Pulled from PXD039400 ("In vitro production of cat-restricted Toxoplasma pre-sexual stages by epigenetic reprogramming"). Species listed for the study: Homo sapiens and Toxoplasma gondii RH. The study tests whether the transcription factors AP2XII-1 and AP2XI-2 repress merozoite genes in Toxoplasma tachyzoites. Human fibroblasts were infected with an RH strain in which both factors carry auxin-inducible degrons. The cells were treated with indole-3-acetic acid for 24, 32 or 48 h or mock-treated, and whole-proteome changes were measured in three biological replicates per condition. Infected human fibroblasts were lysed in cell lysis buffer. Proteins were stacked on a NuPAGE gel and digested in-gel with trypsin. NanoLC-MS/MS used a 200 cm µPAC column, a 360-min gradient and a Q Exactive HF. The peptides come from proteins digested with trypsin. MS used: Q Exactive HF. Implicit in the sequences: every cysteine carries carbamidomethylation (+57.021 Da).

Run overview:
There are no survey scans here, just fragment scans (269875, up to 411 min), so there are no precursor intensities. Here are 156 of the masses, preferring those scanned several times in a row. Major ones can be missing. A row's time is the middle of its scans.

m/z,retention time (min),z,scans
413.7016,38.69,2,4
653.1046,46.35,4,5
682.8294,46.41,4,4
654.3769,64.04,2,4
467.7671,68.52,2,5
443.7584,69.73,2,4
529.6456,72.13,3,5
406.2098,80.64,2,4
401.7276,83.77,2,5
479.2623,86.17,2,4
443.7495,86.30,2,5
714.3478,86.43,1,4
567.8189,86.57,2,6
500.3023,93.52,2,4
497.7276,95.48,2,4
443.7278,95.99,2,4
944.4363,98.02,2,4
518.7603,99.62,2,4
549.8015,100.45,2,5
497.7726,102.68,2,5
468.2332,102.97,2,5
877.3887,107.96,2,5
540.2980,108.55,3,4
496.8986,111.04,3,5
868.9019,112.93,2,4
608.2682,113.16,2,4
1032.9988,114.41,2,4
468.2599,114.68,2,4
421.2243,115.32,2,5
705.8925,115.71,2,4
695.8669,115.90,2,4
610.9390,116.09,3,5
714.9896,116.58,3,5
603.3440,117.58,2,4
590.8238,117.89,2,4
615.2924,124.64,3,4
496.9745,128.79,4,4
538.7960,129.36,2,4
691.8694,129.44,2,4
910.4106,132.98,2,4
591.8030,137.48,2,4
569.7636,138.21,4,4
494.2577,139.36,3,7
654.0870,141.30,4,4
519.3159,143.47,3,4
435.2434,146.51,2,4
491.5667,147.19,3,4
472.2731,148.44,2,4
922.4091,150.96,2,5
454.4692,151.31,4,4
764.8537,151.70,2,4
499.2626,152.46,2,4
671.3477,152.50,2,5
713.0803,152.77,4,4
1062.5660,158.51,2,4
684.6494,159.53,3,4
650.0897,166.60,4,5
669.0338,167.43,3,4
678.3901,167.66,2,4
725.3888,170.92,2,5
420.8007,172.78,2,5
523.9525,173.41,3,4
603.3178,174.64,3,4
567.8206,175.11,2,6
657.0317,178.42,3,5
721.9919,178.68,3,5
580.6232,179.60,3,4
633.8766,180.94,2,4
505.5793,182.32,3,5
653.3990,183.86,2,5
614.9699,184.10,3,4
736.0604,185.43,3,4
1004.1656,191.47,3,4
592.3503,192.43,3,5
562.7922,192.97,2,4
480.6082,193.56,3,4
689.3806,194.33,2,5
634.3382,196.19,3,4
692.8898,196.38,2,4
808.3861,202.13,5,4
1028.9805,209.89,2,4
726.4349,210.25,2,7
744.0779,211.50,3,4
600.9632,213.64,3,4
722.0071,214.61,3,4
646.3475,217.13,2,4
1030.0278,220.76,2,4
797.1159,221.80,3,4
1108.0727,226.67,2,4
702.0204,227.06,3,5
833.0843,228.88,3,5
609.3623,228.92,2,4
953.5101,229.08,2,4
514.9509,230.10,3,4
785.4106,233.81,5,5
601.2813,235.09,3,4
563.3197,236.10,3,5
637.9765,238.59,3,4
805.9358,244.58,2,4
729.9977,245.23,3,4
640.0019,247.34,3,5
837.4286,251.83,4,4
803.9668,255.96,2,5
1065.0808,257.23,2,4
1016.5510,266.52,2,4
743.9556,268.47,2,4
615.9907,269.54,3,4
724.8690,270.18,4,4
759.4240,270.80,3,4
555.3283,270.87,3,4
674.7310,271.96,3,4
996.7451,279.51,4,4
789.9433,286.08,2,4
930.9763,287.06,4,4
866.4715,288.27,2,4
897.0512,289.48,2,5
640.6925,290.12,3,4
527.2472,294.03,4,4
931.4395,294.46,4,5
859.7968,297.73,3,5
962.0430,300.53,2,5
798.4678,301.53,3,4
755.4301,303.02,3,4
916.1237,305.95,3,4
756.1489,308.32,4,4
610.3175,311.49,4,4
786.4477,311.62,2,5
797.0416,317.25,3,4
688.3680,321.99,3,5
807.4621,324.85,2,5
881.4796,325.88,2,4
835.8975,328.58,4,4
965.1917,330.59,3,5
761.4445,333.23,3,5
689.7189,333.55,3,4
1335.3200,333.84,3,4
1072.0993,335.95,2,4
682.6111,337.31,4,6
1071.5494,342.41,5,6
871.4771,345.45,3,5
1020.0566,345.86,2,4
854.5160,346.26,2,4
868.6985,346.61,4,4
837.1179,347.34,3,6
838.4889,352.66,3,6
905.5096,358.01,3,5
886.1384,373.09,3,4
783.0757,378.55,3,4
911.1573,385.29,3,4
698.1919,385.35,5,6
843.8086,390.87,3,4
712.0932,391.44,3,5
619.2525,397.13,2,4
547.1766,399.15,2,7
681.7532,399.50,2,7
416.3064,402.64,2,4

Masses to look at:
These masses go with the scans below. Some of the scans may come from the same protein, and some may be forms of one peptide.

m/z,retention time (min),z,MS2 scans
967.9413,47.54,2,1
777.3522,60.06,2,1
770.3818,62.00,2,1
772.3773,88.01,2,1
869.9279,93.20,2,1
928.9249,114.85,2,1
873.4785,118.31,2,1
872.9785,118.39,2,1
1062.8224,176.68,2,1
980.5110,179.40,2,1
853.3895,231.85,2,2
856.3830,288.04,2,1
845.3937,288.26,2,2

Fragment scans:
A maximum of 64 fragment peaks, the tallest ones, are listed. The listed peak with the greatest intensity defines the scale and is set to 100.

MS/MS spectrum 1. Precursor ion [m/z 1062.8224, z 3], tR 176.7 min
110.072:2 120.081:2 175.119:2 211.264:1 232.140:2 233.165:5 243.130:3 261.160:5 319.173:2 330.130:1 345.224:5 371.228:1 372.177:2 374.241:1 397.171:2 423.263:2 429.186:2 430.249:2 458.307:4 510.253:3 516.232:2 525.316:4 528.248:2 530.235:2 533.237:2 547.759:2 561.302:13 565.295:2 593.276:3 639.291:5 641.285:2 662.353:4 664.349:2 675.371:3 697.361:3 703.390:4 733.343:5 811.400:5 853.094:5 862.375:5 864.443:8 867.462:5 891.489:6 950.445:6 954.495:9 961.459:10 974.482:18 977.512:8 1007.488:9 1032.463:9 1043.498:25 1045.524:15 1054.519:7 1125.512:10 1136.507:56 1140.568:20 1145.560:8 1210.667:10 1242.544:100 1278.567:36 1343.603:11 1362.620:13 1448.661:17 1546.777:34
Labelled peaks: 175.119 [y1 +R], 232.140 [y2 +G], 319.173 [y3 +S], 561.302 [y5 +LE], 733.343 [y7 +GD], 974.482 [y10 +AGL], 1045.524 [y11 +A], 811.400 [y15++], 1136.507 [y21++], 1242.544 [y23++ +PD], 261.160 [b2 +LF], 374.241 [b3 +L], 1448.661 [y14-NH3], 233.165 [a2], 330.130 [int(EEA)], 372.177 [int(LEE)], 120.081 [Imm-F]
Putative IDs:
1. LFLEEAPDGEGYEDRQEYAAGLGDLESGR, probability 0.90
From: Transmembrane protein (BN1205_072130, A0A0F7V042, Toxoplasma gondii)

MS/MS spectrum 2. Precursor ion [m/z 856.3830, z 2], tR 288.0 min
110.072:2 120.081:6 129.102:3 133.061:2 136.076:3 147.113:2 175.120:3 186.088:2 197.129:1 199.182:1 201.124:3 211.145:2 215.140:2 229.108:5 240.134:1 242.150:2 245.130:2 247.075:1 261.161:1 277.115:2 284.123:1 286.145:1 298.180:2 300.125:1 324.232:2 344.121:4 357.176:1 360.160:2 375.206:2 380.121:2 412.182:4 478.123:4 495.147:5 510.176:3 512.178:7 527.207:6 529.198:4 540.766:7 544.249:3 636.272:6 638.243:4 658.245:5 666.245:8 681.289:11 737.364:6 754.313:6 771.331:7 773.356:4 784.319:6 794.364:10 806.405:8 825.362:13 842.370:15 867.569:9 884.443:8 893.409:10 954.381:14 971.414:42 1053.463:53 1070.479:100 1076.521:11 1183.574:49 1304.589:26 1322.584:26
Labelled peaks: 133.061 [y1 +N], 277.115 [y3 +SG], 527.207 [y5 +D(+21.98)L], 658.245 [y6 +M], 771.331 [y7 +I], 842.370 [y8 +A], 971.414 [y9 +E], 1070.479 [y10 +V], 1183.574 [y11 +I], 186.088 [b2 +AN], 529.198 [b5 +NND], 1322.584 [b12], 510.176 [y5-NH3], 754.313 [y7-NH3], 954.381 [y9-NH3], 1053.463 [y10-NH3], 512.178 [b5-NH3], 201.124 [int(LS)], 245.130 [int(IM)], 344.121 [int(NND)]
Putative IDs:
1. ANNNDIVEAIMDLSGN and a sodium ion in place of a proton (+21.982 Da), position not fixed by the fragments, probability 0.90
From: NAC domain-containing protein (BN1205_043715, A0A125YY49, Toxoplasma gondii)

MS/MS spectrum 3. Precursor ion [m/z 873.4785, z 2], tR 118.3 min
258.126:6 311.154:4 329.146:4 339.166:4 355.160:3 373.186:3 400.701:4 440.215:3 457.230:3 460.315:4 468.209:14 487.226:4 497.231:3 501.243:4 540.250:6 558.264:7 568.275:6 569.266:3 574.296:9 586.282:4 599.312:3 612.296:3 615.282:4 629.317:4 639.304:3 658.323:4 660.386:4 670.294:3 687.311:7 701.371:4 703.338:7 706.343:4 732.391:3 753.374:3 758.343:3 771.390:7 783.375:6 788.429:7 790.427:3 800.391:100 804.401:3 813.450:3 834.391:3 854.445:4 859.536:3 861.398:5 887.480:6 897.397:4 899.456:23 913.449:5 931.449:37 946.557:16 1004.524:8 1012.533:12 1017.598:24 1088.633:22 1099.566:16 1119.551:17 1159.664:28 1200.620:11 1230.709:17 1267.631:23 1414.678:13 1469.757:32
Labelled peaks: 460.315 [y4], 859.536 [y8], 946.557 [y9 +S], 1017.598 [y10 +A], 1088.633 [y11 +A], 1159.664 [y12 +A], 1230.709 [y13 +A], 586.282 [b6], 497.231 [b5-H2O], 568.275 [b6-H2O], 569.266 [b6-NH3], 639.304 [b7-H2O], 1267.631 [b14-H2O], 329.146 [int(AEQ)]
Putative IDs:
1. SVAEQAAAASTNALILSK with an M+1 precursor, probability 0.90
From: SAG-related sequence SRS19D (TGRH88_009840, A0A7J6KDK8, Toxoplasma gondii)

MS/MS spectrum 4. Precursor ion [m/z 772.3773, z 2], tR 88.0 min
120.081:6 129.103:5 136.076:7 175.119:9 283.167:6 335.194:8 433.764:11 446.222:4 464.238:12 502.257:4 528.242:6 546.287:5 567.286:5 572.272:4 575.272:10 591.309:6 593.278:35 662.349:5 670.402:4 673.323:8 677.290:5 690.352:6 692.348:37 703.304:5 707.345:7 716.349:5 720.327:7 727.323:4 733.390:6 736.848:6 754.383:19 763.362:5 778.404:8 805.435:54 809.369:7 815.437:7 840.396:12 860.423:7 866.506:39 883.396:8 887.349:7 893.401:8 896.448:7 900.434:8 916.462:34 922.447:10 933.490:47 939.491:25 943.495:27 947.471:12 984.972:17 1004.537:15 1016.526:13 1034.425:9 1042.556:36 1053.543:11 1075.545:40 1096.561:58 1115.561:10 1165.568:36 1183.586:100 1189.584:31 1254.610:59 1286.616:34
Labelled peaks: 335.194 [y3 +STK], 464.238 [y4 +E], 593.278 [y5 +E], 692.348 [y6 +V], 805.435 [y7 +L], 933.490 [y8 +Q], 1096.561 [y9 +Y], 1183.586 [y10 +S], 1254.610 [y11 +A], 446.222 [y4-H2O], 575.272 [y5-H2O], 916.462 [y8-NH3], 1165.568 [y10-H2O], 129.103 [a2], 136.076 [Imm-Y]
Putative IDs:
1. VGMASYQLVEESTK with an M+2 precursor, probability 0.90
From: Uncharacterized protein (BN1205_022840, B9Q4L7, Toxoplasma gondii)

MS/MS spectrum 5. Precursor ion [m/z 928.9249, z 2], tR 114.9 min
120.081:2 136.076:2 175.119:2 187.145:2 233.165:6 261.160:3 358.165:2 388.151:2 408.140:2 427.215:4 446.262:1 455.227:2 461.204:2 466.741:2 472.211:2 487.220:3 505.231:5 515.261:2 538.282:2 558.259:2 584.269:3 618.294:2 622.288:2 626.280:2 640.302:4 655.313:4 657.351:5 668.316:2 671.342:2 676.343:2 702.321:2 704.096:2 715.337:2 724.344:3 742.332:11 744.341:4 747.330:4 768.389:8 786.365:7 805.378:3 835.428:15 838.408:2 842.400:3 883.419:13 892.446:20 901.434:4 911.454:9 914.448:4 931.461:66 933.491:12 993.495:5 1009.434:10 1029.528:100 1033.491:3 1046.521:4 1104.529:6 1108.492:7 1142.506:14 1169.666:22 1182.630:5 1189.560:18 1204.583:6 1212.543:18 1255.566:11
Labelled peaks: 446.262 [y4], 835.428 [y7 +PYE], 466.741 [y8++ +P], 1029.528 [y9 +P], 1189.560 [y10 +C], 261.160 [b2 +FI], 505.231 [b4 +ED], 487.220 [b4-H2O], 233.165 [a2], 358.165 [int(IED)], 408.140 [int(EDY)], 455.227 [int(PPPY)], 461.204 [int(PYEA)], 558.259 [int(PPYEA)], 584.269 [int(PPPYE)], 655.313 [int(PPPYEA)], 671.342 [int(PPYEAI)], 120.081 [Imm-F], 136.076 [Imm-Y]
Putative IDs:
1. FIEDYCPPPYEAIDK, probability 0.99
From: Translation initiation factor eIF2B subunit delta (BN1205_056215, A0A0F7UPR4, Toxoplasma gondii)

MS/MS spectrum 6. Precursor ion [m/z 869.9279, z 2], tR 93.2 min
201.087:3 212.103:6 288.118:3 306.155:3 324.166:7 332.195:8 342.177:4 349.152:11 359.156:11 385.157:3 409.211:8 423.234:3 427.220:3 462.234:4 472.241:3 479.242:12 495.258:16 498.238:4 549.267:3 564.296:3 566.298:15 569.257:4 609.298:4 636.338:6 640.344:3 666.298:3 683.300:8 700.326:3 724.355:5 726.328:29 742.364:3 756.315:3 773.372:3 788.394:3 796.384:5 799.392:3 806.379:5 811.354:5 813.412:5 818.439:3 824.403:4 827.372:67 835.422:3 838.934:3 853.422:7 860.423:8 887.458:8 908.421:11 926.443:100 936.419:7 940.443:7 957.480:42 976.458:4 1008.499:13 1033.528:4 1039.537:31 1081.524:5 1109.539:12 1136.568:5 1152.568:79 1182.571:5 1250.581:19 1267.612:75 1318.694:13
Labelled peaks: 332.195 [y3 +GQK], 495.258 [y4 +Y], 566.298 [y5 +A], 726.328 [y6 +C], 827.372 [y7 +T], 926.443 [y8 +V], 1039.537 [y9 +I], 1267.612 [y11 +NN], 359.156 [b4], 472.241 [b5 +I], 700.326 [b7 +NN], 813.412 [b8 +I], 549.267 [y5-NH3], 908.421 [y8-H2O], 1250.581 [y11-NH3], 212.103 [b3-H2O], 569.257 [b6-NH3], 683.300 [b7-NH3], 796.384 [b8-NH3], 201.087 [int(AE)], 288.118 [int(SAE)], 342.177 [int(INN)], 349.152 [int(YGQ)]
Putative IDs:
1. ASAEINNIVTCAYGQK, probability 0.99
From: SAG-related sequence SRS19D (TGRH88_009840, A0A7J6KDK8, Toxoplasma gondii)

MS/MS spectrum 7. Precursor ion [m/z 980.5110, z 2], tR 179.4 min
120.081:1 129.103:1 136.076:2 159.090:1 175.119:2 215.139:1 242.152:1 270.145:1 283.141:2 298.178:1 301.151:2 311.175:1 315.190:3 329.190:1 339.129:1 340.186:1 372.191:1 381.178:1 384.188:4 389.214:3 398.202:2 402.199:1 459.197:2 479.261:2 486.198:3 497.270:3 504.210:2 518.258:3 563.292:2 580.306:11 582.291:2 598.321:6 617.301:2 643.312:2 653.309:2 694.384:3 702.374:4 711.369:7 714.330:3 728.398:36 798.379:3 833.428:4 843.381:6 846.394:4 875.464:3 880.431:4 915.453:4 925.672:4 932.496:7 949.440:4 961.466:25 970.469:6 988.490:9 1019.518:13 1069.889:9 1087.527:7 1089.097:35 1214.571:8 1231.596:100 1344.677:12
Labelled peaks: 389.214 [y3 +NQK], 518.258 [y4 +E], 728.398 [y6 +PL], 875.464 [y7 +F], 1019.518 [y9 +SG], 1231.596 [y11 +PD], 1344.677 [y12 +I], 301.151 [b3 +NSV], 402.199 [b4 +T], 129.103 [y1-H2O], 372.191 [y3-NH3], 711.369 [y6-NH3], 915.453 [y8-NH3], 1214.571 [y11-NH3], 283.141 [b3-H2O], 384.188 [b4-H2O], 497.270 [b5-H2O], 598.321 [b6-H2O], 215.139 [int(TL)], 340.186 [int(PLE)], 504.210 [int(PDSGF)], 582.291 [int(PLENQ)], 120.081 [Imm-F]
Putative IDs:
1. NSVTLTIPDSGFPLENQK, probability 0.99
From: SAG-related sequence SRS19D (TGRH88_009840, A0A7J6KDK8, Toxoplasma gondii)

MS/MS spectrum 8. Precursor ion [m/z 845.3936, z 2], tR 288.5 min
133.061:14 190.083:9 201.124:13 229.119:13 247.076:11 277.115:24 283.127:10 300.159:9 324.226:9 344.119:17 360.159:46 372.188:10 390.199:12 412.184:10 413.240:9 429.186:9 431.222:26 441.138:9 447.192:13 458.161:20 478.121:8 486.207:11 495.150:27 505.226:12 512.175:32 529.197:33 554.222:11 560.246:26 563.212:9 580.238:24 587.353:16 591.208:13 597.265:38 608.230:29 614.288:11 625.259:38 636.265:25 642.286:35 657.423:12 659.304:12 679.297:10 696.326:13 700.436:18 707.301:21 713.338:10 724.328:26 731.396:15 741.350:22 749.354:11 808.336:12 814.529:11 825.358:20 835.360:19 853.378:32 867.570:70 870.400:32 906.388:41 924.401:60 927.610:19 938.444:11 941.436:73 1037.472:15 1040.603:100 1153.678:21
Relative to scan 2, the neutral mass is about 21.98 Da lighter. The peaks in common include scan 2's b5, y1 and y3. Shifted by that mass: scan 2's y5 to 505.226, y6 to 636.265, y7 to 749.354.
Labelled peaks: 133.061 [y1 +N], 190.083 [y2 +G], 277.115 [y3 +S], 390.199 [y4 +L], 505.226 [y5 +D], 636.265 [y6 +M], 749.354 [y7 +I], 529.197 [b5], 642.286 [b6 +I], 741.350 [b7 +V], 870.400 [b8 +E], 941.436 [b9 +A], 372.188 [y4-H2O], 512.175 [b5-NH3], 625.259 [b6-NH3], 724.328 [b7-NH3], 853.378 [b8-NH3], 924.401 [b9-NH3], 614.288 [a6], 344.119 [int(NND)], 360.159 [int(IMD)], 413.240 [int(IVEA)], 447.192 [int(MDLS)]
Putative IDs:
1. ANNNDIVEAIMDLSGN, probability 0.99
From: NAC domain-containing protein (BN1205_043715, A0A125YY49, Toxoplasma gondii)

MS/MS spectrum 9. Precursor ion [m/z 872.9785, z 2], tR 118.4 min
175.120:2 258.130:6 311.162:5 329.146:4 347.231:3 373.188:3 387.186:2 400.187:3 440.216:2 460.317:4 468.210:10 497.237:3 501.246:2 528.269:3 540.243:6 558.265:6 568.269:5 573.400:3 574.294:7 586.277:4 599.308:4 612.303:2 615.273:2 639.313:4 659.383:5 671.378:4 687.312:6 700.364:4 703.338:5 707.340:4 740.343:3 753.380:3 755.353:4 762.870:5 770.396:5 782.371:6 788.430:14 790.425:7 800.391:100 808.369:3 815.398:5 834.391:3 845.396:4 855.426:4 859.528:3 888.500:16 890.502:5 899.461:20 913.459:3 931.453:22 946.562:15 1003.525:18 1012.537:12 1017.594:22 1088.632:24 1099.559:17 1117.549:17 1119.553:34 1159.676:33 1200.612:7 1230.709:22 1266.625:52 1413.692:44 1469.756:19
Labelled peaks: 347.231 [y3 +LSK], 460.317 [y4 +I], 573.400 [y5 +L], 859.528 [y8 +TNA], 946.562 [y9 +S], 1017.594 [y10 +A], 1088.632 [y11 +A], 1159.676 [y12 +A], 1230.709 [y13 +A], 387.186 [b4], 586.277 [b6 +QA], 671.378 [y14-NH3++], 497.237 [b5-H2O], 568.269 [b6-H2O], 639.313 [b7-H2O], 782.371 [b9-NH3], 329.146 [int(AEQ)], 400.187 [int(AEQA)]
Putative IDs:
1. SVAEQAAAASTNALILSK, probability 0.99
From: SAG-related sequence SRS19D (TGRH88_009840, A0A7J6KDK8, Toxoplasma gondii)

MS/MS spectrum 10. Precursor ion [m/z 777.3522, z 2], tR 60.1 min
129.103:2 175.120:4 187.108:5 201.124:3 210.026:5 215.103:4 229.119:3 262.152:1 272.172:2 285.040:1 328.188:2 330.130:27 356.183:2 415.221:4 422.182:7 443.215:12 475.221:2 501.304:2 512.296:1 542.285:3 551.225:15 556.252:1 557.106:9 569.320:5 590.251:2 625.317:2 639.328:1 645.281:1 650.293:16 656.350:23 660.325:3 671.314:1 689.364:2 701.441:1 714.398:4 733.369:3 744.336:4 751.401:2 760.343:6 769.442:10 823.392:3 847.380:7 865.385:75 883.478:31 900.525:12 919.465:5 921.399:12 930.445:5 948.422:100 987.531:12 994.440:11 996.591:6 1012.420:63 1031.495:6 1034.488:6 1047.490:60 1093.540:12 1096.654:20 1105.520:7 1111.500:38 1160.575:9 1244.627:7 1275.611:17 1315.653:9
Labelled peaks: 175.120 [y1 +R], 262.152 [y2 +S], 422.182 [y3 +C], 551.225 [y4 +E], 650.293 [y5 +V], 865.385 [y7 +SQ], 1012.420 [y8 +M(+15.99)], 556.252 [y9++ +V], 215.103 [b2 +DV], 330.130 [b3 +D], 443.215 [b4 +L], 542.285 [b5 +V], 760.343 [y6-H2O], 847.380 [y7-H2O], 948.422 [y8-CH4SO], 1047.490 [y9-CH4SO], 1160.575 [y10-CH4SO], 1275.611 [y11-CH4SO], 625.317 [b6-CH4SO], 671.314 [b6-H2O], 187.108 [a2], 415.221 [a4], 328.188 [int(VDL)], 475.221 [int(DLVM(+15.99))]
Putative IDs:
1. DVDLVM(+15.99)SQVECSR, probability 0.99
From: NAC domain-containing protein (BN1205_043715, A0A125YY49, Toxoplasma gondii)

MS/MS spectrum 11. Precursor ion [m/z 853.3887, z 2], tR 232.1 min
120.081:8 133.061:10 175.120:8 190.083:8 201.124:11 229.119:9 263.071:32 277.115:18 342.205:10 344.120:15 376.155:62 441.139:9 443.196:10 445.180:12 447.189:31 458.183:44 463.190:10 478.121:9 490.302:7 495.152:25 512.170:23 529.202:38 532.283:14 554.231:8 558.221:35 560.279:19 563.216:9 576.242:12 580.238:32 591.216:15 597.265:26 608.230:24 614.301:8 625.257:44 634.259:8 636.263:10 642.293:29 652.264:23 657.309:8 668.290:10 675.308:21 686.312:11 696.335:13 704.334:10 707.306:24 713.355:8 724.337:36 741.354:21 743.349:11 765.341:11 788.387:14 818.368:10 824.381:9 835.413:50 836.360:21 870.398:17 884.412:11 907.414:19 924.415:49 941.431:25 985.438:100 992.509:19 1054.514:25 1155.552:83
Against scan 8, this peptide measures about 15.99 Da heavier. Recurring here: that scan's b5, b6, b7, b8, b9, y1, y2 and y3. Shifted by that mass: scan 8's y6 to 652.264, y7 to 765.341.
Labelled peaks: 133.061 [y1 +N], 190.083 [y2 +G], 277.115 [y3 +S], 652.264 [y6 +M(+15.99)DL], 765.341 [y7 +I], 529.202 [b5], 642.293 [b6 +I], 741.354 [b7 +V], 870.398 [b8 +E], 941.431 [b9 +A], 1054.514 [b10 +I], 634.259 [y6-H2O], 818.368 [y8-H2O], 512.170 [b5-NH3], 625.257 [b6-NH3], 924.415 [b9-NH3], 342.205 [int(IVE)], 344.120 [int(NND)], 376.155 [int(IM(+15.99)D)], 447.189 [int(AIM(+15.99)D)], 463.190 [int(M(+15.99)DLS)]
Putative IDs:
1. ANNNDIVEAIM(+15.99)DLSGN, probability 0.99
From: NAC domain-containing protein (BN1205_043715, A0A125YY49, Toxoplasma gondii)

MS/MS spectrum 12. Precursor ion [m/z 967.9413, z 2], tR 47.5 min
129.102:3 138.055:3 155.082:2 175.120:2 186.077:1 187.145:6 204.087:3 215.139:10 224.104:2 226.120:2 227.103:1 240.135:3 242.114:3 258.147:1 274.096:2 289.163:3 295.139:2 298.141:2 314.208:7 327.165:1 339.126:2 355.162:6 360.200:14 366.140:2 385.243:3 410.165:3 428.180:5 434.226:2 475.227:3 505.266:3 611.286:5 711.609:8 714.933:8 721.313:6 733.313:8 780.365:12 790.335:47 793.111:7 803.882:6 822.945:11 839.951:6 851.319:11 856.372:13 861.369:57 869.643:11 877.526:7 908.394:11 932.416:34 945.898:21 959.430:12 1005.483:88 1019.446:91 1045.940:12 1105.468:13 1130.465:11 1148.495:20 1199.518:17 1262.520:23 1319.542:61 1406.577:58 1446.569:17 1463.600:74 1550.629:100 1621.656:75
Labelled peaks: 175.120 [y1 +R], 289.163 [y3 +GG], 360.200 [y4 +A], 475.227 [y5 +D], 733.313 [y7 +EE], 790.335 [y8 +G], 861.369 [y9 +A], 932.416 [y10 +A], 1019.446 [y11 +S], 1148.495 [y12 +E], 1262.520 [y13 +N], 1319.542 [y14 +G], 1406.577 [y15 +S], 1463.600 [y16 +G], 1550.629 [y17 +S], 1621.656 [y18 +A], 215.139 [b2 +TL], 314.208 [b3 +V], 385.243 [b4 +A], 1130.465 [y12-H2O], 1446.569 [y16-NH3], 908.394 [y20-H2O++], 187.145 [a2], 959.430 [parent-NH3++], 240.135 [int(VAS-H2O)], 258.147 [int(VAS)]
Putative IDs:
1. TLVASGSGNESAAGEEDAGGR, probability 0.99
From: Uncharacterized protein (BN1205_022840, B9Q4L7, Toxoplasma gondii)
Apparently also in the isolation window: GPSADPAADAGQPEAKEDADPQSTSATGEK (3+), giving 155.082 [b2], 242.114 [b3], 428.180 [b5], 434.226 [y4], 505.266 [y5], 1005.483 [y10]

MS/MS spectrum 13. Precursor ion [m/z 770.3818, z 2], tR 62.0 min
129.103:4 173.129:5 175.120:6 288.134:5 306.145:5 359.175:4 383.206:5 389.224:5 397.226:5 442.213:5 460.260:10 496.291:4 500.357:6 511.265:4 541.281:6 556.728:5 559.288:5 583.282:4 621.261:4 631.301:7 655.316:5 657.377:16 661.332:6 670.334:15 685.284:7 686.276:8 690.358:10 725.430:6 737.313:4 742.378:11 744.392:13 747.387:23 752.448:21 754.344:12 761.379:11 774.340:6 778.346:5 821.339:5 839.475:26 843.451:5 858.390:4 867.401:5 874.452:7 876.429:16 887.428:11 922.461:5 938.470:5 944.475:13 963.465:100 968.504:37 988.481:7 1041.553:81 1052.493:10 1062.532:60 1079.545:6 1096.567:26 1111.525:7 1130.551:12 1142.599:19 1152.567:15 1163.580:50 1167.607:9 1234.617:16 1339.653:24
Labelled peaks: 747.387 [y7], 876.429 [y8 +E], 963.465 [y9 +S], 1062.532 [y10 +V], 1163.580 [y11 +T], 1234.617 [y12 +A], 306.145 [b3 +FGT], 129.103 [y1-H2O], 288.134 [b3-H2O], 359.175 [b4-H2O], 559.288 [b6-H2O], 761.379 [parent-H2O++]
Putative IDs:
1. FGTATVSEGTEAELK, probability 0.99
From: SAG-related sequence SRS19D (TGRH88_009840, A0A7J6KDK8, Toxoplasma gondii)

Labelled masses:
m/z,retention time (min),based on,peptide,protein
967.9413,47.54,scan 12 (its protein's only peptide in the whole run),TLVASGSGNESAAGEEDAGGR,Uncharacterized protein (B9Q4L7) (rests on one peptide)
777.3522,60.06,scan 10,DVDLVM(+15.99)SQVECSR,NAC domain-containing protein (A0A125YY49)
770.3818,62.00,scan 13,FGTATVSEGTEAELK,SAG-related sequence SRS19D (A0A7J6KDK8)
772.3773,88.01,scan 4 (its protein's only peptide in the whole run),VGMASYQLVEESTK with an M+2 precursor,Uncharacterized protein (B9Q4L7) (rests on one peptide)
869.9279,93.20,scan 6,ASAEINNIVTCAYGQK,SAG-related sequence SRS19D (A0A7J6KDK8)
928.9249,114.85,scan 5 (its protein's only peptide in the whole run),FIEDYCPPPYEAIDK,Translation initiation factor eIF2B subunit delta (A0A0F7UPR4) (rests on one peptide)
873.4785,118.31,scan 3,SVAEQAAAASTNALILSK with an M+1 precursor,SAG-related sequence SRS19D (A0A7J6KDK8)
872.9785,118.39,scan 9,SVAEQAAAASTNALILSK,SAG-related sequence SRS19D (A0A7J6KDK8)
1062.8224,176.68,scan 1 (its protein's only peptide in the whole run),LFLEEAPDGEGYEDRQEYAAGLGDLESGR,Transmembrane protein (A0A0F7V042) (rests on one peptide)
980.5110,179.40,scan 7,NSVTLTIPDSGFPLENQK,SAG-related sequence SRS19D (A0A7J6KDK8)
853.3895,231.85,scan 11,ANNNDIVEAIM(+15.99)DLSGN,NAC domain-containing protein (A0A125YY49)
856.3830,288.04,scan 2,"ANNNDIVEAIMDLSGN and a sodium ion in place of a proton (+21.982 Da), position not fixed by the fragments",NAC domain-containing protein (A0A125YY49)
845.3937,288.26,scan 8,ANNNDIVEAIMDLSGN,NAC domain-containing protein (A0A125YY49)

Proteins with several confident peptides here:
- Scans 2, 8, 10 and 11: 2 peptides of NAC domain-containing protein (BN1205_043715, A0A125YY49, Toxoplasma gondii). These scans cover residues 153-165 and 174-189 of its 189 residues.
- Scans 3, 6, 7, 9 and 13: 4 peptides of SAG-related sequence SRS19D (TGRH88_009840, A0A7J6KDK8, Toxoplasma gondii). These scans cover residues 73-90, 128-142, 216-231 and 302-319 of its 389 residues.
- Scans 4 and 12: 2 peptides of Uncharacterized protein (BN1205_022840, B9Q4L7, Toxoplasma gondii). These scans cover residues 1023-1043 and 1327-1340 of its 1503 residues.